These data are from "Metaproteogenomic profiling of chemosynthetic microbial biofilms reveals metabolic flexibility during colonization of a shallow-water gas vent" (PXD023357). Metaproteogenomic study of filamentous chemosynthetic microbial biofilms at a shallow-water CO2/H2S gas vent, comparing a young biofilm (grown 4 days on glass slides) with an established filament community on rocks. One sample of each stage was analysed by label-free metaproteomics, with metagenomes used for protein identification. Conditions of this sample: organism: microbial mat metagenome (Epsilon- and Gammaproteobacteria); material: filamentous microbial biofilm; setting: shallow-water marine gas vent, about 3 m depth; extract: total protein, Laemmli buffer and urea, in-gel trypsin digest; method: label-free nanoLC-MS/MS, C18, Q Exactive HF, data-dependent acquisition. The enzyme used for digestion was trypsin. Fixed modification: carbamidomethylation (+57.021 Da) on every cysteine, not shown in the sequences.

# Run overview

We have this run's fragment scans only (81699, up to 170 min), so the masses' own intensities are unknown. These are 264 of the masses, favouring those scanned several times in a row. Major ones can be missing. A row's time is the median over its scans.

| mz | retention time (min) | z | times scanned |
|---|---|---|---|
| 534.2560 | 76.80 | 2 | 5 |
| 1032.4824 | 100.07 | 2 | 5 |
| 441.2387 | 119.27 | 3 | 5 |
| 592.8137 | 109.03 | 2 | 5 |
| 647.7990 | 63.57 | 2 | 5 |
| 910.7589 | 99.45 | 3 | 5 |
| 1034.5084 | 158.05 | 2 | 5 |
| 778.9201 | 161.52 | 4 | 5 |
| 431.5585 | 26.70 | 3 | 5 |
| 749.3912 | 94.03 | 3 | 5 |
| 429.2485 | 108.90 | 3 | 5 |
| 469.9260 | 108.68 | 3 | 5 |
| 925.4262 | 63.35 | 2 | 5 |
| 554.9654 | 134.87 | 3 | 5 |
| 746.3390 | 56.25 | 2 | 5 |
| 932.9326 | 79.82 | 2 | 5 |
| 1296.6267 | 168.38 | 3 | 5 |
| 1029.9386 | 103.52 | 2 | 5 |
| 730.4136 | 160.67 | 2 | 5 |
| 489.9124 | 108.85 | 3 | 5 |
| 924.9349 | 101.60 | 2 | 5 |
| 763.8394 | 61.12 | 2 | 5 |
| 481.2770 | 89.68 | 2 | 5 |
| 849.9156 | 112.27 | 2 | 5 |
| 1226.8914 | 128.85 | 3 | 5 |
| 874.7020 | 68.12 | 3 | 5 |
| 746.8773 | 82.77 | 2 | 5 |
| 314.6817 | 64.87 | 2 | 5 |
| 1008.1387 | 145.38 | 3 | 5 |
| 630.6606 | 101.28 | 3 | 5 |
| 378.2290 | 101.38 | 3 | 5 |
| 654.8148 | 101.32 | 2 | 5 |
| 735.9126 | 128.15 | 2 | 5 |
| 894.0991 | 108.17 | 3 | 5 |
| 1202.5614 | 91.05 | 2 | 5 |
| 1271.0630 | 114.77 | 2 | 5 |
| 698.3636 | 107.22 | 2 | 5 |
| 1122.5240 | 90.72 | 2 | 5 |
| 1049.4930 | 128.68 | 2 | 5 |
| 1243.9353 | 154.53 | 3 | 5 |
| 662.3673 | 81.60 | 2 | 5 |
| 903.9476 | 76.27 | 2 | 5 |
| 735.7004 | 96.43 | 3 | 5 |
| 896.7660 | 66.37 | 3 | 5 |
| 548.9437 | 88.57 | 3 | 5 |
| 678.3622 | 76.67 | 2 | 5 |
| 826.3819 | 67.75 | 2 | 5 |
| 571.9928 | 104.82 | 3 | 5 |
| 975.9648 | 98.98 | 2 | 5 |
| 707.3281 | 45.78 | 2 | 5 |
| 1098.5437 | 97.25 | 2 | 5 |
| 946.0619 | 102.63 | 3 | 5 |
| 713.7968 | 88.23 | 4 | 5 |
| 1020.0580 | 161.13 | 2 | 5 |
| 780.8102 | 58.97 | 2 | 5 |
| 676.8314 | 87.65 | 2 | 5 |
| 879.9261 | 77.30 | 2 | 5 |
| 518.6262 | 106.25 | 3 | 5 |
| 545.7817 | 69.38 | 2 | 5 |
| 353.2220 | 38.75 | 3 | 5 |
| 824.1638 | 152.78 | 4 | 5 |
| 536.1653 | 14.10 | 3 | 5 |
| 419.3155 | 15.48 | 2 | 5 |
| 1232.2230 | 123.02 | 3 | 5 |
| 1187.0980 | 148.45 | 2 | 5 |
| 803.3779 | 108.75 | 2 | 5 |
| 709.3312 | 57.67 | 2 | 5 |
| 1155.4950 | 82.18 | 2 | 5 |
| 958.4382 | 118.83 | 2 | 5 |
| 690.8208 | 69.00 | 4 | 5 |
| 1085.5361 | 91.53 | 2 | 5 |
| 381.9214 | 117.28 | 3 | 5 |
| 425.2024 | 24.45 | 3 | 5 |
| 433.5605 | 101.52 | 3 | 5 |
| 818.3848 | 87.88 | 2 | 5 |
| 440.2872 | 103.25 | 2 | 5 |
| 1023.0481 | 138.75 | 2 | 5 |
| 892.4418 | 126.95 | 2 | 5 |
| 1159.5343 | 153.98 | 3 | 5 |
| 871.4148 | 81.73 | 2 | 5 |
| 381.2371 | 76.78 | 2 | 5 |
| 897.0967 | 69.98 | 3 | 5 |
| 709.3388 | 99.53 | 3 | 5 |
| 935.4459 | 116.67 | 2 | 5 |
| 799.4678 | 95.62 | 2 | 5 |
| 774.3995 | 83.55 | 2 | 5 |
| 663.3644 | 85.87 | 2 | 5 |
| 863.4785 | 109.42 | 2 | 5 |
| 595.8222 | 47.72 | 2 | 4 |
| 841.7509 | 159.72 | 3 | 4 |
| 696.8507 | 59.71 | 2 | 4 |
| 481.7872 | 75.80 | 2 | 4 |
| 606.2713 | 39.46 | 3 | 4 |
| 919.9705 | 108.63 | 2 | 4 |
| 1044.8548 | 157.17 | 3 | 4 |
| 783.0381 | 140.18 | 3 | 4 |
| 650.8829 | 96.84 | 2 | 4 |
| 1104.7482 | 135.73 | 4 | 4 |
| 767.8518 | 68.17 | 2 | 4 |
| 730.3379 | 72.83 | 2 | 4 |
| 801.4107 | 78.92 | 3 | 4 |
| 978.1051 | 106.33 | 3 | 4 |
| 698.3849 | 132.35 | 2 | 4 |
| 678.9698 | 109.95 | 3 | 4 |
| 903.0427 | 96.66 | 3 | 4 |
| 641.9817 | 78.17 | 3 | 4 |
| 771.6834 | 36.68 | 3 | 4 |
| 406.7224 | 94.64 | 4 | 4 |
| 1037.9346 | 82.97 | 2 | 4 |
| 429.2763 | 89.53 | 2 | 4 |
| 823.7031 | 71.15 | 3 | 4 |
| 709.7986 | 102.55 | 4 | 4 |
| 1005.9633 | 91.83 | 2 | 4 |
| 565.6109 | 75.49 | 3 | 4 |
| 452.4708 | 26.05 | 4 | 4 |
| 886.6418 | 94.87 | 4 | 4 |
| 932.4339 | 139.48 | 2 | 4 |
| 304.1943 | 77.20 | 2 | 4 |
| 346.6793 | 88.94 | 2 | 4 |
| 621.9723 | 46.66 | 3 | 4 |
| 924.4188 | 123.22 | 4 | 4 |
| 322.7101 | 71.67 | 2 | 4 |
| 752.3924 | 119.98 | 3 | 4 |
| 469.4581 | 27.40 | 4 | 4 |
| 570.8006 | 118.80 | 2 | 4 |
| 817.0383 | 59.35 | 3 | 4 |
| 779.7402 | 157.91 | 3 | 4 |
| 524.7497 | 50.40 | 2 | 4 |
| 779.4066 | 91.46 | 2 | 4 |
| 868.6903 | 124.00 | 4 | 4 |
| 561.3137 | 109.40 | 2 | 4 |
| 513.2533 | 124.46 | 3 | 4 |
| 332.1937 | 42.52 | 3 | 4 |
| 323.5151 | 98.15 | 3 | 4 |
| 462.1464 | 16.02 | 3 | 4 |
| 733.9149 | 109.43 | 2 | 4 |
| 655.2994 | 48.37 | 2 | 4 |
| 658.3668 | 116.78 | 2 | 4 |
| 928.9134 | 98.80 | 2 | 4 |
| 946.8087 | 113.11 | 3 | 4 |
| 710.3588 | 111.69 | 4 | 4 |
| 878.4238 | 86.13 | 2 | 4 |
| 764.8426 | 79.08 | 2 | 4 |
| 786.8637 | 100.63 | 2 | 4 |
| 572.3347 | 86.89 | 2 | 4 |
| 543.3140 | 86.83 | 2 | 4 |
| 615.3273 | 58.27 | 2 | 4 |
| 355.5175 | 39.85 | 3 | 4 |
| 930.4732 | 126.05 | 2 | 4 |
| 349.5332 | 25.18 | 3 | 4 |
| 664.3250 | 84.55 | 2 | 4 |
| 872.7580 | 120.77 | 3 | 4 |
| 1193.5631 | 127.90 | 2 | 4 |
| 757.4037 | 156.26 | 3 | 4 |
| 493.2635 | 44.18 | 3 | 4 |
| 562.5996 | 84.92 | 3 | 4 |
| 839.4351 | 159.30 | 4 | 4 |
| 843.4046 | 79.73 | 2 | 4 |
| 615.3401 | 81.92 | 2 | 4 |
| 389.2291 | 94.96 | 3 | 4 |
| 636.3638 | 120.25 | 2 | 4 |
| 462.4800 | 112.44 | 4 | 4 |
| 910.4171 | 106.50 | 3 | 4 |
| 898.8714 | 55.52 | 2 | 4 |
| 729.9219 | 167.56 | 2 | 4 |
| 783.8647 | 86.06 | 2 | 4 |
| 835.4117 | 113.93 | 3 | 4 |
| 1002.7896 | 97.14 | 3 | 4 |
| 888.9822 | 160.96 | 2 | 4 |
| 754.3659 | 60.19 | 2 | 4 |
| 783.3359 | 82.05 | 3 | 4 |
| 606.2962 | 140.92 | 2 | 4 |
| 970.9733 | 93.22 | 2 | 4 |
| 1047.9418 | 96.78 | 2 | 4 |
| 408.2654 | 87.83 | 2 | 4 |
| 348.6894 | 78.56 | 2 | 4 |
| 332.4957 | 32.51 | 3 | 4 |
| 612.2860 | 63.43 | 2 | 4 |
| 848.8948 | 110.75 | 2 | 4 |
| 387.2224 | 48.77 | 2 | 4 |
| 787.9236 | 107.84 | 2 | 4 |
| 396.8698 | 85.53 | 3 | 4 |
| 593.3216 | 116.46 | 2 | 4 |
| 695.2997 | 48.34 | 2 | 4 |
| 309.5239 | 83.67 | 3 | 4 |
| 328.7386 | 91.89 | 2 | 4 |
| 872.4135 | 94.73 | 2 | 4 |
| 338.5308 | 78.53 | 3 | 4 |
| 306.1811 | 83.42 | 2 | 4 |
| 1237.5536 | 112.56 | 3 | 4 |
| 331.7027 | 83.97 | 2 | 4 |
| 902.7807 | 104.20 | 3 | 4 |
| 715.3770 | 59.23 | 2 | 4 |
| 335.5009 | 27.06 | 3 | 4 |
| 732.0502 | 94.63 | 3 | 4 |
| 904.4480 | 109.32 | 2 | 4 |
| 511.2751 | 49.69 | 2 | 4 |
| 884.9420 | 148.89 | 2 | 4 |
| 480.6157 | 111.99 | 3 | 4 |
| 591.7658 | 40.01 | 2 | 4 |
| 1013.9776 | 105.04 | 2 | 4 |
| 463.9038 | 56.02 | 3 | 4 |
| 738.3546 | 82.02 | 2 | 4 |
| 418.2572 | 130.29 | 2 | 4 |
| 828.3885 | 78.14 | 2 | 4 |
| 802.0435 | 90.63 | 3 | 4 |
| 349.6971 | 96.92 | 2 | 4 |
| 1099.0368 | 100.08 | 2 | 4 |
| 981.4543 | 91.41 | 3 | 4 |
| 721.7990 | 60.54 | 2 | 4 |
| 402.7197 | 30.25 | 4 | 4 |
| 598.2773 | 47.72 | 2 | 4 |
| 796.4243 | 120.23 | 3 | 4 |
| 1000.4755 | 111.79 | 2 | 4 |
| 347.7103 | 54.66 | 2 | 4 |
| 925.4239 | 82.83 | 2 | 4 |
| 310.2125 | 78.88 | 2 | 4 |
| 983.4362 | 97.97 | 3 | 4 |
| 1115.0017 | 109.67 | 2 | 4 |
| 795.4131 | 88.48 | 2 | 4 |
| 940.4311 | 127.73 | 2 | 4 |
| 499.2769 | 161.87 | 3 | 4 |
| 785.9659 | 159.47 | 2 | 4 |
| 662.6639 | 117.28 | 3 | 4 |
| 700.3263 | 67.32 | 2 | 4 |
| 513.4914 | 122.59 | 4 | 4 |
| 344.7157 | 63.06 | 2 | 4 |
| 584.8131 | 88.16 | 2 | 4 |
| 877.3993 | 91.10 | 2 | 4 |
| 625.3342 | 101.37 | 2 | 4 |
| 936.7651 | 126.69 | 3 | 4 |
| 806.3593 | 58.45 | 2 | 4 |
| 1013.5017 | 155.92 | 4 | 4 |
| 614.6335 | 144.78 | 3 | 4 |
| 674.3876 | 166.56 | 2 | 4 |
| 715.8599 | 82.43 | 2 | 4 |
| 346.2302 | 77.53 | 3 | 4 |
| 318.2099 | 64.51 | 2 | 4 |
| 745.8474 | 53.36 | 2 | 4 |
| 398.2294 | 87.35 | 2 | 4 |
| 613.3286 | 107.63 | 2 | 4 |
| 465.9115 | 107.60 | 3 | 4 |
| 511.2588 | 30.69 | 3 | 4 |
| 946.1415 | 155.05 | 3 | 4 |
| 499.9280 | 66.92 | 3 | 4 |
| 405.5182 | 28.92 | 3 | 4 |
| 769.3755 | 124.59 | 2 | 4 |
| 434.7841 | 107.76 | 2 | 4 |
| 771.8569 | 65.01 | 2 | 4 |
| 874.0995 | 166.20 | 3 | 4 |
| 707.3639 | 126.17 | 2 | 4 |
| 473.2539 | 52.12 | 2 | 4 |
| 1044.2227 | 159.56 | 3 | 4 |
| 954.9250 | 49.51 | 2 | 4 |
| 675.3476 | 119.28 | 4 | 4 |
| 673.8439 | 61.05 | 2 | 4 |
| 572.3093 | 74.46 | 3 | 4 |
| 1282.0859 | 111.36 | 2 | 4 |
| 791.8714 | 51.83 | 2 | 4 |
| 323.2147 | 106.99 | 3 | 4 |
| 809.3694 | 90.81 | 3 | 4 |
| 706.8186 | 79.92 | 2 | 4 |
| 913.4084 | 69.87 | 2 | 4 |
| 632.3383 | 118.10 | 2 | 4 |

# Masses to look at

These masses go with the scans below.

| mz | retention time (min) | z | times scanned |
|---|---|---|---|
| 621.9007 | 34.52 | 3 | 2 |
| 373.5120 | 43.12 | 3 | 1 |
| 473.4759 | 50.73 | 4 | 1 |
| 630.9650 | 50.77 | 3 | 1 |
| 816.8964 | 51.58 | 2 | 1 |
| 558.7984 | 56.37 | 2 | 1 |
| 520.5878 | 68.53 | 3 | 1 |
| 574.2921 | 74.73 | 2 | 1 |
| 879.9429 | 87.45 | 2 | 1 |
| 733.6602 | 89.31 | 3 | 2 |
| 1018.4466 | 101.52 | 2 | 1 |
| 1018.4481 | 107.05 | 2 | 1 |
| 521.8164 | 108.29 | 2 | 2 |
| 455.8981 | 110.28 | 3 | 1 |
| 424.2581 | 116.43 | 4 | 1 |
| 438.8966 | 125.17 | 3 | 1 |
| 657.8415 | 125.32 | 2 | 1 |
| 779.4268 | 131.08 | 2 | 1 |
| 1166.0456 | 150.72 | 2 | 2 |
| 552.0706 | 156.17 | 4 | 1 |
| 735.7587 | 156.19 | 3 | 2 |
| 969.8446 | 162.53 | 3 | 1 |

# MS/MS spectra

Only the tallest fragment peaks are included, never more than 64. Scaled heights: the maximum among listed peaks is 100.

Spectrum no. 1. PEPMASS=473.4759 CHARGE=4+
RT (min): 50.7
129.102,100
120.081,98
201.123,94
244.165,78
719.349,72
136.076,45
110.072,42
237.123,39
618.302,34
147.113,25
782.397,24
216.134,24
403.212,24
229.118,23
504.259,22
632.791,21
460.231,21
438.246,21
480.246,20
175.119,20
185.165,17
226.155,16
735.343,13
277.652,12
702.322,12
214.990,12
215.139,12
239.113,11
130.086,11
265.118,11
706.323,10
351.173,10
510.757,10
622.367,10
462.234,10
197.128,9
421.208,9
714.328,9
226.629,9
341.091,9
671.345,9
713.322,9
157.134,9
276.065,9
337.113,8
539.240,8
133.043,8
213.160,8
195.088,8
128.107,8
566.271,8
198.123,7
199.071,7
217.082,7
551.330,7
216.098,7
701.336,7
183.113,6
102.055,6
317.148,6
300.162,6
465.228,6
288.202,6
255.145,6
Fragment matches:
147.113 y1 +K
244.165 y2 +P
438.246 y4 +GH
551.330 y5 +I
622.367 y6 +A
782.397 y7 +C
460.231 y8^2 +H
510.757 y9^2 +T
632.791 y11^2 +DE
706.323 y12^2 +F
216.134 b2 +SK
480.246 b4 +TY
129.102 y1-18
130.086 y1-17
226.155 y2-18
566.271 y10-18^2
198.123 b2-18
462.234 b4-18
102.055 imm. E
110.072 imm. H
120.081 imm. F
133.043 imm. C(cam)
136.076 imm. Y
Putative peptide: SKTYFDETHCAIGHPK (prob. 99%)

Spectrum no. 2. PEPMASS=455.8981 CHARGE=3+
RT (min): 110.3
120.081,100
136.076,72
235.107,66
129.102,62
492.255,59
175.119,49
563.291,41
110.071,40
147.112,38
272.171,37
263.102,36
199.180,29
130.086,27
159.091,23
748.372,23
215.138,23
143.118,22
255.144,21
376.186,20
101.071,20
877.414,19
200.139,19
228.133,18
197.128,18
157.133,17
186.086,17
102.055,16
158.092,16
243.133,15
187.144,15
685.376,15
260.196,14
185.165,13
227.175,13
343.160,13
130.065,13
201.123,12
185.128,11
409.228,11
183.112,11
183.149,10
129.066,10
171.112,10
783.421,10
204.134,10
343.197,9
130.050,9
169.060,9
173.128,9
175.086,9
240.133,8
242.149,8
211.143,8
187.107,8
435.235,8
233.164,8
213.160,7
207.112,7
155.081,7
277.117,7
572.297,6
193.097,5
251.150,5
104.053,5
Fragment matches:
175.119 y1 +R
272.171 y2 +P
435.235 y3 +Y
492.255 y4 +G
563.291 y5 +A
748.372 y7 +GQ
877.414 y8 +E
263.102 b2 +DF
376.186 b3 +I
158.092 y1-17
255.144 y2-17
235.107 a2
129.066 internal AG
186.086 internal GQ
199.180 internal IL-28
215.138 internal LE-28
227.175 internal IL
243.133 internal LE
101.071 imm. Q
102.055 imm. E
120.081 imm. F
136.076 imm. Y
Putative peptide: DFILEGQAGYPR (prob. 99%)

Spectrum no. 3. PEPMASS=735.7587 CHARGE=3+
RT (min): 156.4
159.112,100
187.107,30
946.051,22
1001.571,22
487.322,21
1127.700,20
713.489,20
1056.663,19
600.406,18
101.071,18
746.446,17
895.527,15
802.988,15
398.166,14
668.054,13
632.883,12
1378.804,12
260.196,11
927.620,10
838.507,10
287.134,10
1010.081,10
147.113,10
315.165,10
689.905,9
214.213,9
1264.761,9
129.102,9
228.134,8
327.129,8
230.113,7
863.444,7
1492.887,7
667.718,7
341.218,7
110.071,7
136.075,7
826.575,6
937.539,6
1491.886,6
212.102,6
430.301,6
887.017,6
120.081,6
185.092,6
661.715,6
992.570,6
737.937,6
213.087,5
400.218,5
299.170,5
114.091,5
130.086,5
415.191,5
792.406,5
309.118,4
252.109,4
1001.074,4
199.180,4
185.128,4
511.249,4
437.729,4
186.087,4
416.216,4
Fragment matches:
147.113 y1 +K
260.196 y2 +I
430.301 y4 +GL
487.322 y5 +G
600.406 y6 +L
713.489 y7 +I
826.575 y8 +I
927.620 y9 +T
1056.663 y10 +E
1127.700 y11 +A
1264.761 y12 +H
632.883 y12^2
1378.804 y13 +N
689.905 y13^2
1491.886 y14 +I
746.446 y14^2
802.988 y15^2 +I
838.507 y16^2 +A
895.527 y17^2 +N
946.051 y18^2 +T
1010.081 y19^2 +Q
187.107 b2 +SV
315.165 b3 +Q
416.216 b4 +T
129.102 y1-18
130.086 y1-17
737.937 y14-17^2
887.017 y17-17^2
937.539 y18-17^2
1001.074 y19-18^2
1001.571 y19-17^2
159.112 a2
185.128 internal AI
186.087 internal NA
212.102 internal QT-18
228.134 internal VQ
230.113 internal QT
252.109 internal NH
287.134 internal TNA
299.170 internal NAI
341.218 internal IIN
400.218 internal TNAI
415.191 internal QTNA
101.071 imm. Q
110.071 imm. H
1492.887 y14+i
Putative peptide: SVQTNAIINHAETIILGGLIK (prob. 99%)

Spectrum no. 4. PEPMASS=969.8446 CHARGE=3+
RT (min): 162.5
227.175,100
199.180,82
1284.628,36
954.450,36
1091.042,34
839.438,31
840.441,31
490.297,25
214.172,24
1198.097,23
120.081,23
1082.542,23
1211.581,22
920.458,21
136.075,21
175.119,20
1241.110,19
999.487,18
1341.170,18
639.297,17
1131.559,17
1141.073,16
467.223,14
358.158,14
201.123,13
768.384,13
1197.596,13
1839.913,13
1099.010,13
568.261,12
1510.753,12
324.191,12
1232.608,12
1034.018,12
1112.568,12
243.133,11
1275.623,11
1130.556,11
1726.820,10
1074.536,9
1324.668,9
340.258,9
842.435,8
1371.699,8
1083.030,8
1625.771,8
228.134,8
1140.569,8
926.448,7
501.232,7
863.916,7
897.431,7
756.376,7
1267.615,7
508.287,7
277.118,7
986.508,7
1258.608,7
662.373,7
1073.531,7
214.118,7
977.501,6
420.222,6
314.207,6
Fragment matches:
175.119 y1 +R
490.297 y4 +LTT
768.384 y6 +YD
897.431 y7 +E
954.450 y8 +G
1082.542 y9 +K
1211.581 y10 +E
1324.668 y11 +I
1510.753 y12 +W
1625.771 y13 +D
1726.820 y14 +T
863.916 y14^2
1839.913 y15 +L
920.458 y15^2
1034.018 y17^2 +NI
1091.042 y18^2 +N
1140.569 y19^2 +V
1197.596 y20^2 +N
1241.110 y21^2 +S
1284.628 y22^2 +S
1341.170 y23^2 +I
227.175 b2 +IL
340.258 b3 +I
1131.559 y19-18^2
1232.608 y21-17^2
1275.623 y22-18^2
199.180 a2
201.123 internal IS
214.118 internal NV
228.134 internal NI
243.133 internal IE
314.207 internal LIS
136.075 imm. Y
1141.073 y19^2+i
1198.097 y20^2+i
Putative peptide: ILISSNVNNILTDWIEKGEYDLTTR (prob. 99%)

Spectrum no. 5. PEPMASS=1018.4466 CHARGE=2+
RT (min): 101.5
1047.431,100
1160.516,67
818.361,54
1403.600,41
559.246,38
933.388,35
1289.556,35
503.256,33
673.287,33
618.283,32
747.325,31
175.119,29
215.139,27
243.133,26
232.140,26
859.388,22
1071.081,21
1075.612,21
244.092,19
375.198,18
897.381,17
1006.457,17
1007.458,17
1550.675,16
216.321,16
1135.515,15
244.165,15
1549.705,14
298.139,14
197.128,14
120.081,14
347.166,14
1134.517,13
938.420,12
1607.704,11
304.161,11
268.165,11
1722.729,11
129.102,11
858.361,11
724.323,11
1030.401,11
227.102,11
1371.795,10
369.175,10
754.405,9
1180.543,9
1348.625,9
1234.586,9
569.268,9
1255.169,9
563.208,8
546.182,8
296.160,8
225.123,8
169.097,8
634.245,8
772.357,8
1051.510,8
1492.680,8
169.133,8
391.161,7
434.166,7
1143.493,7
Fragment matches:
175.119 y1 +R
304.161 y2 +E
375.198 y3 +A
503.256 y4 +Q
618.283 y5 +D
818.361 y7 +AE
933.388 y8 +D
1047.431 y9 +N
1160.516 y10 +L
1403.600 y12 +NE
1550.675 y13 +F
1607.704 y14 +G
1722.729 y15 +N[+0.9840]
897.381 y16^2 +A
243.133 b2 +EL
747.325 b7
1289.556 b12
1030.401 y9-17
1143.493 y10-17
225.123 b2-18
296.160 b3-18
858.361 b8-18
215.139 a2
244.092 internal NE
391.161 internal FNE
434.166 internal N[+0.9840]GFN
120.081 imm. F
Putative peptide: ELAN[+0.9840]GFNELNDAEDQAER (prob. 99%)

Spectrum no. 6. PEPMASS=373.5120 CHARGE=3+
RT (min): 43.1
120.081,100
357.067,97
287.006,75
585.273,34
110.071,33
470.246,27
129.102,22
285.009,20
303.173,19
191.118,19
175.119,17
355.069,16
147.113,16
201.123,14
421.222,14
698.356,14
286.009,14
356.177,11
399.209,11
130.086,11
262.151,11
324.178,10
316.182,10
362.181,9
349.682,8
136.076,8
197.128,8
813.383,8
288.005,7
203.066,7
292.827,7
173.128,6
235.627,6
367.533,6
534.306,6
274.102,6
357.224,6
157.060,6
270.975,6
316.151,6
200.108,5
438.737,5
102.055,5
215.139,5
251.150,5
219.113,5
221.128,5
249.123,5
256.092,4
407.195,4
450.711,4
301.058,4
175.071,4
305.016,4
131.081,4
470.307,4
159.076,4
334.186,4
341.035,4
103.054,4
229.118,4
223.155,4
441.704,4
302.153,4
Fragment matches:
175.119 y1 +R
262.151 y2 +S
399.209 y3 +H
200.108 y3^2
470.246 y4 +A
235.627 y4^2
585.273 y5 +D
698.356 y6 +L
349.682 y6^2
813.383 y7 +D
407.195 y7^2
450.711 y8^2 +S
219.113 b2 +FA
441.704 y8-18^2
191.118 a2
256.092 internal ASD-18
274.102 internal ASD
316.151 internal SDL
110.071 imm. H
120.081 imm. F
Putative peptide: FASDLDAHSR (prob. 99%)

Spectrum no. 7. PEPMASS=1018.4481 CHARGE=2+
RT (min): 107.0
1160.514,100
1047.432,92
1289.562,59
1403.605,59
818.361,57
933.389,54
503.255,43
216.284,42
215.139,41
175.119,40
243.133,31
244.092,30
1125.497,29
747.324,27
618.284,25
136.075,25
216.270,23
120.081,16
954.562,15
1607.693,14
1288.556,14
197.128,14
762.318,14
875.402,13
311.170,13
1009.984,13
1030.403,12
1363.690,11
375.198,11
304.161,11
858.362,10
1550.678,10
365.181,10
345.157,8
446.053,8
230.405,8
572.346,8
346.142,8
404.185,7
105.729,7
The same precursor as scan 5, but 6 min later. The peaks in common include that scan's y5, y7, y8, y9, y10, y12, y13 and y14.
Fragment matches:
175.119 y1 +R
304.161 y2 +E
375.198 y3 +A
503.255 y4 +Q
618.284 y5 +D
818.361 y7 +AE
933.389 y8 +D
1047.432 y9 +N
1160.514 y10 +L
1403.605 y12 +NE
1550.678 y13 +F
1607.693 y14 +G
243.133 b2 +EL
747.324 b7
1289.562 b12
1030.403 y9-17
858.362 b8-18
215.139 a2
244.092 internal NE
120.081 imm. F
Putative peptide: ELAN[+0.9840]GFNELNDAEDQAER (prob. 90%)

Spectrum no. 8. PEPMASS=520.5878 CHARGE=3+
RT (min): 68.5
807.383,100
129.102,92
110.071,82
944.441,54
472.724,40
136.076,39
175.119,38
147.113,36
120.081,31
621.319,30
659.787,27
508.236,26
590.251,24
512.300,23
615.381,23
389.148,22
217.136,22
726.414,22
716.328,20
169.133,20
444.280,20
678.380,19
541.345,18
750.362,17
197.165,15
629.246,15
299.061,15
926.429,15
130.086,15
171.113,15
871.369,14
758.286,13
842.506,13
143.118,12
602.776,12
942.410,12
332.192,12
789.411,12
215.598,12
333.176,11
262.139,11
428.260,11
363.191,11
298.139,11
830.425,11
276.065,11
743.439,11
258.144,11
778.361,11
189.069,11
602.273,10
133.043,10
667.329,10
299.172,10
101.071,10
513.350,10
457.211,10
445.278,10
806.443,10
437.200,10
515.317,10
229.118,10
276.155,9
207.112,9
Fragment matches: none
Putative peptide: unassigned

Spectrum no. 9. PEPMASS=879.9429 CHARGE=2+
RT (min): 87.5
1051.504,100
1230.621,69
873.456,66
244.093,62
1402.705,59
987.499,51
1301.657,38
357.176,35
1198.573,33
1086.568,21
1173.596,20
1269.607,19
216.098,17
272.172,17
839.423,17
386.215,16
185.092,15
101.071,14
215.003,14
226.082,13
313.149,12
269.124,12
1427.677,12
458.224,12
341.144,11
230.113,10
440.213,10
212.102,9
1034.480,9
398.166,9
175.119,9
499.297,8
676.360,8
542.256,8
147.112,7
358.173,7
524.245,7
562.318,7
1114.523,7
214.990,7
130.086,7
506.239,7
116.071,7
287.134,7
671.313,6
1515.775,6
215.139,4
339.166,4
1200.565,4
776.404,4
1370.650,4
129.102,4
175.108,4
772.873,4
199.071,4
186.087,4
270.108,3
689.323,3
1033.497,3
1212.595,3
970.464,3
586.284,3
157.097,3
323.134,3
Fragment matches:
175.119 y1 +R
272.172 y2 +P
386.215 y3 +N
499.297 y4 +I
776.404 y6 +NY
873.456 y7 +P
987.499 y8 +N
1086.568 y9 +V
1173.596 y10 +S
1230.621 y11 +G
1301.657 y12 +A
1402.705 y13 +T
244.093 b2 +NE
357.176 b3 +I
458.224 b4 +T
586.284 b6 +AG
970.464 y8-17
226.082 b2-18
339.166 b3-18
440.213 b4-18
216.098 a2
212.102 internal NP
215.139 internal IT
230.113 internal TAG
358.173 internal GSVN
Putative peptide: NEITAGSVNPNYINPR (prob. 99%)

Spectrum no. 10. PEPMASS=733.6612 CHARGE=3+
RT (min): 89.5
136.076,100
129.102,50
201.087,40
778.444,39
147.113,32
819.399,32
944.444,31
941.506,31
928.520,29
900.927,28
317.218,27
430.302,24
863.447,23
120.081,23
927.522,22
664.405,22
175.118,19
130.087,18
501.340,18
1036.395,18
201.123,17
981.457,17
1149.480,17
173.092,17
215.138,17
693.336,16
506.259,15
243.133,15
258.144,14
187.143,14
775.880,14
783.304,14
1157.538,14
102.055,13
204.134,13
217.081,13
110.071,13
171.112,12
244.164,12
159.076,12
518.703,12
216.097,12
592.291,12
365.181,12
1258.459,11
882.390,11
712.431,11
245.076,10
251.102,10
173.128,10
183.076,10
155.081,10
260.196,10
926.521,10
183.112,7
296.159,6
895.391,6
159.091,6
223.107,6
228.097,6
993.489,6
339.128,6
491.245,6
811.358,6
Fragment matches:
147.113 y1 +K
260.196 y2 +L
317.218 y3 +G
430.302 y4 +L
501.340 y5 +A
664.405 y6 +Y
778.444 y7 +N
941.506 y8 +Y
243.133 b2 +IE
783.304 b7
1258.459 b12
129.102 y1-18
130.087 y1-17
215.138 a2
216.097 internal ASG
102.055 imm. E
110.071 imm. H
136.076 imm. Y
Putative peptide: IEGHCDASGSDEYNYALGLK (prob. 99%)

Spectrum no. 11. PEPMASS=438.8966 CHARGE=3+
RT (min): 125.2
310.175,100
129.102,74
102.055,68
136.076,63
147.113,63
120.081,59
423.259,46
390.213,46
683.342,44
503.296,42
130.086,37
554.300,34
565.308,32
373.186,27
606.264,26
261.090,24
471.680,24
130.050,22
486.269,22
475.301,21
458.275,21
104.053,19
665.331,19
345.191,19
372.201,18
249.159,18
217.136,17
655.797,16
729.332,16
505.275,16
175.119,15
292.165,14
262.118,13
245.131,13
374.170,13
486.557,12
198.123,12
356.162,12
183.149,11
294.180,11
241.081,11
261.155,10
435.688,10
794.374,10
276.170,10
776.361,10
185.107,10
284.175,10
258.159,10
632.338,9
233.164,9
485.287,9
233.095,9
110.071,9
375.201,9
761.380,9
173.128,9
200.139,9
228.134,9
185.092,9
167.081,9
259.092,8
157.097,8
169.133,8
Fragment matches:
147.113 y1 +K
310.175 y2 +Y
423.259 y3 +L
554.300 y4 +M
683.342 y5 +E
276.170 b2 +KF
390.213 b3 +N
503.296 b4 +L
632.338 b5 +E
761.380 b6 +E
129.102 y1-18
130.086 y1-17
292.165 y2-18
665.331 y5-18
794.374 y6-18
258.159 b2-18
372.201 b3-18
373.186 b3-17
485.287 b4-18
486.269 b4-17
475.301 a4
200.139 internal NL-28
217.136 internal ML-28
228.134 internal NL
233.095 internal EM-28
241.081 internal EE-18
245.131 internal ML
259.092 internal EE
261.090 internal EM
262.118 internal FN
375.201 internal FNL
102.055 imm. E
104.053 imm. M
120.081 imm. F
136.076 imm. Y
Putative peptide: KFNLEEMLYK (prob. 99%)

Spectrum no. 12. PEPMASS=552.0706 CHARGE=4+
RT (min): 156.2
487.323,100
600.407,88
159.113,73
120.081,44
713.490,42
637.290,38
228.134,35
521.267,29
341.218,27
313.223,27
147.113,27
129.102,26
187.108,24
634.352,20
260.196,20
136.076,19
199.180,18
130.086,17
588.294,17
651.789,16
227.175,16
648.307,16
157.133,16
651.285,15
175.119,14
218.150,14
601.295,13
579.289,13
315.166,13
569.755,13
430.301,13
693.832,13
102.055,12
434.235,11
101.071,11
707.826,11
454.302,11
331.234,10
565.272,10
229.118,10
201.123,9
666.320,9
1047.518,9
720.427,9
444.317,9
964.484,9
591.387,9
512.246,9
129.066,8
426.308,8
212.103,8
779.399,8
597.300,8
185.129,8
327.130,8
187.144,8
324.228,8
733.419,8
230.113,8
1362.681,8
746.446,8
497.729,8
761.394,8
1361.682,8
The same neutral mass as scan 3, at another charge and at about the same time. Shared peaks include that scan's b3, y1, y2, y4, y5, y6, y7 and y14^2.
Fragment matches:
147.113 y1 +K
260.196 y2 +I
187.144 y3^2 +L
430.301 y4 +G
487.323 y5 +G
600.407 y6 +L
713.490 y7 +I
746.446 y14^2
187.108 b2 +SV
315.166 b3 +Q
601.295 b6 +TNA
129.102 y1-18
130.086 y1-17
512.246 b5-18
1361.682 b13-18
159.113 a2
157.133 internal AI-28
185.129 internal AI
199.180 internal II-28
212.103 internal QT-18
227.175 internal II
228.134 internal VQ
230.113 internal QT
341.218 internal IIN
101.071 imm. Q
102.055 imm. E
1362.681 b13-18+i
Putative peptide: SVQTNAIINHAETIILGGLIK (prob. 99%)

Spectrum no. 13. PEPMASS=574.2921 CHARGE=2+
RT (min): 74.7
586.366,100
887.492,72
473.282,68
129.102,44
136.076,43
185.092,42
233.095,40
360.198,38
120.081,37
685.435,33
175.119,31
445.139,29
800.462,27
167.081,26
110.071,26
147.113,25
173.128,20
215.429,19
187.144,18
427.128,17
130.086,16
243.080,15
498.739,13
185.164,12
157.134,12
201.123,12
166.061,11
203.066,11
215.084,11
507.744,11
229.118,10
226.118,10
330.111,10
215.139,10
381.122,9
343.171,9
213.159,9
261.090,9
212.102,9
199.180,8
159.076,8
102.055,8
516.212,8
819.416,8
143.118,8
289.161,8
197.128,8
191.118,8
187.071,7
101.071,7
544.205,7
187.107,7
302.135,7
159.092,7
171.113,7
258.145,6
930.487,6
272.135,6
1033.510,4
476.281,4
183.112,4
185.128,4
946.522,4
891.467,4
Fragment matches:
175.119 y1 +R
289.161 y2 +N
360.198 y3 +A
473.282 y4 +I
586.366 y5 +I
685.435 y6 +V
800.462 y7 +D
887.492 y8 +S
261.090 b2 +EM
272.135 y2-17
343.171 y3-17
243.080 b2-18
330.111 b3-18
445.139 b4-18
544.205 b5-18
102.055 a1
233.095 a2
157.134 internal IA-28
185.128 internal IA
185.164 internal VI-28
203.066 internal SD
213.159 internal VI
302.135 internal SDV
Putative peptide: EMSDVIIANR (prob. 99%)

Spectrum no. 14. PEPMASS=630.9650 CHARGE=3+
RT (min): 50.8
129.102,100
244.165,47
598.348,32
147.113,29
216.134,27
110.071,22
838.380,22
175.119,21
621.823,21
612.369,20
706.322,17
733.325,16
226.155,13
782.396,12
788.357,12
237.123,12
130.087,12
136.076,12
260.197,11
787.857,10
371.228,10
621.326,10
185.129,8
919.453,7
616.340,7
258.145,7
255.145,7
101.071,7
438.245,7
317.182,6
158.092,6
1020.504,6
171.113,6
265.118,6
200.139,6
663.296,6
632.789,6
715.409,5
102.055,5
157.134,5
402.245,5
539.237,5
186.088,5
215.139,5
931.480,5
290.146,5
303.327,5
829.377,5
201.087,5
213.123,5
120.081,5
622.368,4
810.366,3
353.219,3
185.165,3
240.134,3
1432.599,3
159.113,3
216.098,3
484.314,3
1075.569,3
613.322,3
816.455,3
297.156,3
Same neutral mass as scan 1, at another charge and at about the same time. Recurring here: scan 1's b2, y1, y2, y4, y6, y7, y11^2 and y12^2.
Fragment matches:
147.113 y1 +K
244.165 y2 +P
438.245 y4 +GH
622.368 y6 +AI
782.396 y7 +C
919.453 y8 +H
1020.504 y9 +T
632.789 y11^2 +DE
706.322 y12^2 +F
787.857 y13^2 +Y
838.380 y14^2 +T
216.134 b2 +SK
317.182 b3 +T
129.102 y1-18
130.087 y1-17
226.155 y2-18
829.377 y14-18^2
102.055 imm. E
110.071 imm. H
120.081 imm. F
136.076 imm. Y
788.357 y13^2+i
Putative peptide: SKTYFDETHCAIGHPK (prob. 99%)

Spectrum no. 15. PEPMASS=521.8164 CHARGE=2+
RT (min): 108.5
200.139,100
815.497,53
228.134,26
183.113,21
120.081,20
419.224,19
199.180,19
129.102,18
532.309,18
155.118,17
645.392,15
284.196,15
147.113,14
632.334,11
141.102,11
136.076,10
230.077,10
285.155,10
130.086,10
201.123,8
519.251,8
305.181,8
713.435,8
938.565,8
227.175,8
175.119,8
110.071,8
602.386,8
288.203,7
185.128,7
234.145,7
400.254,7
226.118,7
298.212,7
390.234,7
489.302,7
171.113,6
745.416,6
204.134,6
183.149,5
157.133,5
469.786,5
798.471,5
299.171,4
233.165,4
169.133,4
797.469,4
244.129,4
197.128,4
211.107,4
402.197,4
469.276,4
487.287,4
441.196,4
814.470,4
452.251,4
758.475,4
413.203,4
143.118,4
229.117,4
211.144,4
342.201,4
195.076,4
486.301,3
Fragment matches:
147.113 y1 +K
234.145 y2 +S
305.181 y3 +A
419.224 y4 +N
532.309 y5 +L
645.392 y6 +I
758.475 y7 +L
815.497 y8 +G
228.134 b2 +NI
285.155 b3 +G
129.102 y1-18
130.086 y1-17
402.197 y4-17
798.471 y8-17
211.107 b2-17
200.139 a2
143.118 internal IG-28
171.113 internal IG
199.180 internal LI-28
227.175 internal LI
284.196 internal IGL
299.171 internal LNA
Putative peptide: NIGLILNASK (prob. 99%)

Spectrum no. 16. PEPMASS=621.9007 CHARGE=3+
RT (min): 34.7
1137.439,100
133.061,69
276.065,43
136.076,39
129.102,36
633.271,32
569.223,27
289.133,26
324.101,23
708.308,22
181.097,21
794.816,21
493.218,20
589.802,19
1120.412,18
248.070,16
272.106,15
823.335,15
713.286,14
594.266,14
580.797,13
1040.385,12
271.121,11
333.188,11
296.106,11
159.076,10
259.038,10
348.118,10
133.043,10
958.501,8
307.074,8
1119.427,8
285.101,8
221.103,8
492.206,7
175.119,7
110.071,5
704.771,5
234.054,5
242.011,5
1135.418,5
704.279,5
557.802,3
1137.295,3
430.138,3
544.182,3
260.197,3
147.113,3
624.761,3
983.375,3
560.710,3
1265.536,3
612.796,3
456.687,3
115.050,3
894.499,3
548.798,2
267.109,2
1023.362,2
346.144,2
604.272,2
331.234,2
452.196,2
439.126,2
Fragment matches:
175.119 y1 +R
333.188 y3 +GT
493.218 y4 +C
594.266 y5 +T
708.308 y6 +N
823.335 y7 +D
983.375 y8 +C
1040.385 y9 +G
1137.439 y10 +P
569.223 y10^2
1265.536 y11 +K
633.271 y11^2
713.286 y12^2 +C
794.816 y13^2 +Y
276.065 b2 +DC
439.126 b3 +Y
346.144 y6-17^2
1119.427 y10-18
1120.412 y10-17
560.710 y10-17^2
624.761 y11-17^2
704.279 y12-18^2
704.771 y12-17^2
248.070 a2
159.076 internal GT
289.133 internal CK
296.106 internal CY-28
324.101 internal CY
430.138 internal PGCD
452.196 internal YCK
544.182 internal PGCDN
133.043 imm. C(cam)
136.076 imm. Y
Putative peptide: DCYCKPGCDNTCGTR (prob. 99%)

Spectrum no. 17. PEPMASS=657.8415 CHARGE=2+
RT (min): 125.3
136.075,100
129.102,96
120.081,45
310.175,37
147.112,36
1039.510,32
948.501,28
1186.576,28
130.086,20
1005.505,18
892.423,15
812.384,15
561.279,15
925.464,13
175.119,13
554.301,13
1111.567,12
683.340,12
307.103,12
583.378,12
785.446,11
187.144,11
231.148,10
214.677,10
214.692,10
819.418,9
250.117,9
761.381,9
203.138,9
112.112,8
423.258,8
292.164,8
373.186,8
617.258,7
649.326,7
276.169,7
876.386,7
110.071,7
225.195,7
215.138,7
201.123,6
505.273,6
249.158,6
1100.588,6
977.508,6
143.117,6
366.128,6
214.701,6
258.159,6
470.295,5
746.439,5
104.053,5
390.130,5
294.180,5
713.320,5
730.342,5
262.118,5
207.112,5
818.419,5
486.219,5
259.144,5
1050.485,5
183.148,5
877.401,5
The same neutral mass as scan 11, at another charge and at about the same time. Recurring here: that scan's b2, b6, y1, y2, y3, y4 and y5.
Fragment matches:
147.112 y1 +K
310.175 y2 +Y
423.258 y3 +L
554.301 y4 +M
683.340 y5 +E
812.384 y6 +E
925.464 y7 +L
1039.510 y8 +N
1186.576 y9 +F
276.169 b2 +KF
761.381 b6
892.423 b7 +M
1005.505 b8 +L
129.102 y1-18
130.086 y1-17
292.164 y2-18
258.159 b2-18
259.144 b2-17
373.186 b3-17
977.508 a8
649.326 parent-17^2
262.118 internal FN
390.130 internal EEM
486.219 internal NLEE
104.053 imm. M
120.081 imm. F
136.075 imm. Y
Putative peptide: KFNLEEMLYK (prob. 99%)

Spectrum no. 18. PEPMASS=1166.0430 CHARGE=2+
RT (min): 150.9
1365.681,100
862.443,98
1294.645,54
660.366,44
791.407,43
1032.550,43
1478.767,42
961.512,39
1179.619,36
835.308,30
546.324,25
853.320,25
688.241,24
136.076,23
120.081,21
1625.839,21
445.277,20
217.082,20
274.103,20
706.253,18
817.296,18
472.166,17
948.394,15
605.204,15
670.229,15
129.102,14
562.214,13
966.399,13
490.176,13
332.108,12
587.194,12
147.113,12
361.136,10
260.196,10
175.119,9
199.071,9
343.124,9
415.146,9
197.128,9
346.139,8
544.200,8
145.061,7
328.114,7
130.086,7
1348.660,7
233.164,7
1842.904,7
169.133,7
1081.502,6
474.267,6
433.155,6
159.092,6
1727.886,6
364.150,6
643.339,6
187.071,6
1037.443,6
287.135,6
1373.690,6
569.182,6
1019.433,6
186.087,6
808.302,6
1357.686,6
Fragment matches:
147.113 y1 +K
260.196 y2 +I
445.277 y4 +GQ
546.324 y5 +T
660.366 y6 +N
791.407 y7 +M
862.443 y8 +A
961.512 y9 +V
1032.550 y10 +A
1179.619 y11 +F
1294.645 y12 +D
1365.681 y13 +A
1478.767 y14 +I
1625.839 y15 +F
145.061 b2 +SG
274.103 b3 +E
361.136 b4 +S
490.176 b5 +E
605.204 b6 +D
706.253 b7 +T
853.320 b8 +F
966.399 b9 +I
1037.443 b10 +A
129.102 y1-18
130.086 y1-17
643.339 y6-17
1348.660 y13-17
343.124 b4-18
472.166 b5-18
587.194 b6-18
688.241 b7-18
835.308 b8-18
948.394 b9-18
1019.433 b10-18
186.087 internal GQ
187.071 internal GE
199.071 internal ES-18
217.082 internal ES
287.135 internal TGQ
332.108 internal SED
346.139 internal DTF-18
364.150 internal DTF
433.155 internal SEDT
120.081 imm. F
Putative peptide: SGESEDTFIADFAVAMNTGQIK (prob. 99%)

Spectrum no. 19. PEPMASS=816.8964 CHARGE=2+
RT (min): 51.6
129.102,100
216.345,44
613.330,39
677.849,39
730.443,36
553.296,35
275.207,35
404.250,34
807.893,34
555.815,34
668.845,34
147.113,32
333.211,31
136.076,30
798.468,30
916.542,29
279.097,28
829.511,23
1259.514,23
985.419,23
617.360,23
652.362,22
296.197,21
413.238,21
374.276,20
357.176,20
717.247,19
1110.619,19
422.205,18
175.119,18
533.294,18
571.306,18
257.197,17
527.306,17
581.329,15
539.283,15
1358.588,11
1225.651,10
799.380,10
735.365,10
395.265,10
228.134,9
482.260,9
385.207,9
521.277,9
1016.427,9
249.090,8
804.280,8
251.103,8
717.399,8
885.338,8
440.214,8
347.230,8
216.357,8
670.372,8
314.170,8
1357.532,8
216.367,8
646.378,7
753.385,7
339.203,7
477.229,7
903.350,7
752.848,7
Fragment matches:
147.113 y1 +K
275.207 y2 +K
374.276 y3 +V
617.360 y5 +NE
730.443 y6 +I
829.511 y7 +V
916.542 y8 +S
527.306 y9^2 +H
1110.619 y10 +G
555.815 y10^2
1225.651 y11 +N[+0.9840]
613.330 y11^2
677.849 y12^2 +E
735.365 y13^2 +D
279.097 b2 +YD
717.247 b6
804.280 b7 +S
903.350 b8 +V
1016.427 b9 +I
1259.514 b11 +NE
1358.588 b12 +V
129.102 y1-18
257.197 y2-18
668.845 y12-18^2
885.338 b8-18
251.103 a2
807.893 parent-18^2
228.134 internal IN
357.176 internal INE
136.076 imm. Y
Putative peptide: YDEN[+0.9840]GHSVINEVKK (prob. 99%)

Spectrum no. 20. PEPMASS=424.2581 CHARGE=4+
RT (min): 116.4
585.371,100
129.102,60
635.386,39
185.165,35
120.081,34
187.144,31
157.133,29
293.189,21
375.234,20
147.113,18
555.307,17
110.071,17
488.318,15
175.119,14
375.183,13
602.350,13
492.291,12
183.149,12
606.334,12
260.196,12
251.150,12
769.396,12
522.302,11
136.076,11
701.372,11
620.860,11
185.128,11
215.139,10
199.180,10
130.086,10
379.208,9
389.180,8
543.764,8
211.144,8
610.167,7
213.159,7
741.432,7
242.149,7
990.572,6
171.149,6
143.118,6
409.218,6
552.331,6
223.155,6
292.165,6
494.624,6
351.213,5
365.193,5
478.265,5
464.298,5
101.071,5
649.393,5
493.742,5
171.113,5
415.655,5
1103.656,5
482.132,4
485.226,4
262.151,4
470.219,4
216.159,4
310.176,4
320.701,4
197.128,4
Fragment matches:
175.119 y1 +R
262.151 y2 +S
375.234 y3 +I
488.318 y4 +I
585.371 y5 +P
293.189 y5^2
990.572 y8 +NYK
1103.656 y9 +L
552.331 y9^2
620.860 y10^2 +H
741.432 y13^2 +GAL
494.624 y13^3
213.159 b2 +VL
185.165 a2
242.149 internal LGA
365.193 internal HLN
379.208 internal GALH
110.071 imm. H
136.076 imm. Y
Putative peptide: VLGALHLNYKPIISR (prob. 99%)

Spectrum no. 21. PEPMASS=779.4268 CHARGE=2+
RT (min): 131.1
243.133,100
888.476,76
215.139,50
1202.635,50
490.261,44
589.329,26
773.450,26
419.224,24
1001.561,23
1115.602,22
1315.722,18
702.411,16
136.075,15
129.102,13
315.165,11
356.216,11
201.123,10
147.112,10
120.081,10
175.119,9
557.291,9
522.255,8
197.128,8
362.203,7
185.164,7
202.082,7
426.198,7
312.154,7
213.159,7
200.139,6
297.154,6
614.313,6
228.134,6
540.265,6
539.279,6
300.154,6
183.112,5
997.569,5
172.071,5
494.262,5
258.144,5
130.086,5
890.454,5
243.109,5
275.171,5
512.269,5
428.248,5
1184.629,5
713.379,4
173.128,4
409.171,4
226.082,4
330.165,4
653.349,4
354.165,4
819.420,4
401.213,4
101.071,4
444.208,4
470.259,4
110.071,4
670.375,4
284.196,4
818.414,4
Fragment matches:
147.112 y1 +K
275.171 y2 +Q
362.203 y3 +S
419.224 y4 +G
490.261 y5 +A
589.329 y6 +V
702.411 y7 +L
773.450 y8 +A
888.476 y9 +D
1001.561 y10 +I
1115.602 y11 +N
557.291 b5
670.375 b6 +I
129.102 y1-18
130.086 y1-17
258.144 y2-17
401.213 y4-18
539.279 b5-18
540.265 b5-17
653.349 b6-17
201.123 a2
185.164 internal LV-28
197.128 internal IT-18
200.139 internal NI-28
213.159 internal LV
215.139 internal IT
228.134 internal NI
284.196 internal ALV
300.154 internal IDA
312.154 internal DIT-18
315.165 internal VAGS
330.165 internal DIT
444.208 internal DITN
101.071 imm. Q
Putative peptide: IDITNIDALVAGSQK (prob. 90%); IDTINIDALVAGSQK (prob. 10%)

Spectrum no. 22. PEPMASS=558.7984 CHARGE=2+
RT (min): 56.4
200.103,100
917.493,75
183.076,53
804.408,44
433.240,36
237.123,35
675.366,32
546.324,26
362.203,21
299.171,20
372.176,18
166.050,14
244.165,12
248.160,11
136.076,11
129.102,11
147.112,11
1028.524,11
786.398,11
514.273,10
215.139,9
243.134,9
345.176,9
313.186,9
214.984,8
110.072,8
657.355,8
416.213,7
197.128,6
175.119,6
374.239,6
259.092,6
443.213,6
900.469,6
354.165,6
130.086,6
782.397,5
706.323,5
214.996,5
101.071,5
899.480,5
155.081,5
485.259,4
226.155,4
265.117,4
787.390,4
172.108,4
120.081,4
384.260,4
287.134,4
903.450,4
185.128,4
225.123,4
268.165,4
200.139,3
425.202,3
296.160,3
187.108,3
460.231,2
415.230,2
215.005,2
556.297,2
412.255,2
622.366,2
Fragment matches:
147.112 y1 +K
248.160 y2 +T
362.203 y3 +N
433.240 y4 +A
546.324 y5 +I
675.366 y6 +E
804.408 y7 +E
917.493 y8 +L
200.103 b2 +AQ
313.186 b3 +L
129.102 y1-18
130.086 y1-17
345.176 y3-17
415.230 y4-18
416.213 y4-17
657.355 y6-18
786.398 y7-18
787.390 y7-17
899.480 y8-18
900.469 y8-17
1028.524 y9-17
514.273 y9-18^2
183.076 b2-17
296.160 b3-17
425.202 b4-17
172.108 a2
185.128 internal IA
215.139 internal LE-28
225.123 internal LE-18
243.134 internal LE
259.092 internal EE
287.134 internal ANT
299.171 internal IAN
354.165 internal LEE-18
372.176 internal LEE
443.213 internal EEIA
485.259 internal LEEI
101.071 imm. Q
Putative peptide: AQLEEIANTK (prob. 99%)

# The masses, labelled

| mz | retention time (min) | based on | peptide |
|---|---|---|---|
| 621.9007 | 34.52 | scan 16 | DCYCKPGCDNTCGTR |
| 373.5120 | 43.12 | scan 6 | FASDLDAHSR |
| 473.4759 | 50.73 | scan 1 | SKTYFDETHCAIGHPK |
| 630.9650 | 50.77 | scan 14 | SKTYFDETHCAIGHPK |
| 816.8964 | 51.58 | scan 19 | YDEN[+0.9840]GHSVINEVKK |
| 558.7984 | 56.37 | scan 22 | AQLEEIANTK |
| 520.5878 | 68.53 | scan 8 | unknown |
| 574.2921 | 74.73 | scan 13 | EMSDVIIANR |
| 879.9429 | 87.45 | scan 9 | NEITAGSVNPNYINPR |
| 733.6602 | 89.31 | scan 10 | IEGHCDASGSDEYNYALGLK |
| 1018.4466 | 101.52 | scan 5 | ELAN[+0.9840]GFNELNDAEDQAER |
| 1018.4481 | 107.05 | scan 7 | ELAN[+0.9840]GFNELNDAEDQAER |
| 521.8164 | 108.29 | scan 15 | NIGLILNASK |
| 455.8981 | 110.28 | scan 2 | DFILEGQAGYPR |
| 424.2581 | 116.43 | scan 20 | VLGALHLNYKPIISR |
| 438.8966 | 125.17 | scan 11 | KFNLEEMLYK |
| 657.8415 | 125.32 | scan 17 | KFNLEEMLYK |
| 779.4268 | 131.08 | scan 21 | IDITNIDALVAGSQK |
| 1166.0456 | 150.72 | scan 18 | SGESEDTFIADFAVAMNTGQIK |
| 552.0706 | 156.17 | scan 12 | SVQTNAIINHAETIILGGLIK |
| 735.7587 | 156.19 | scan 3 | SVQTNAIINHAETIILGGLIK |
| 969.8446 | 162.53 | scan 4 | ILISSNVNNILTDWIEKGEYDLTTR |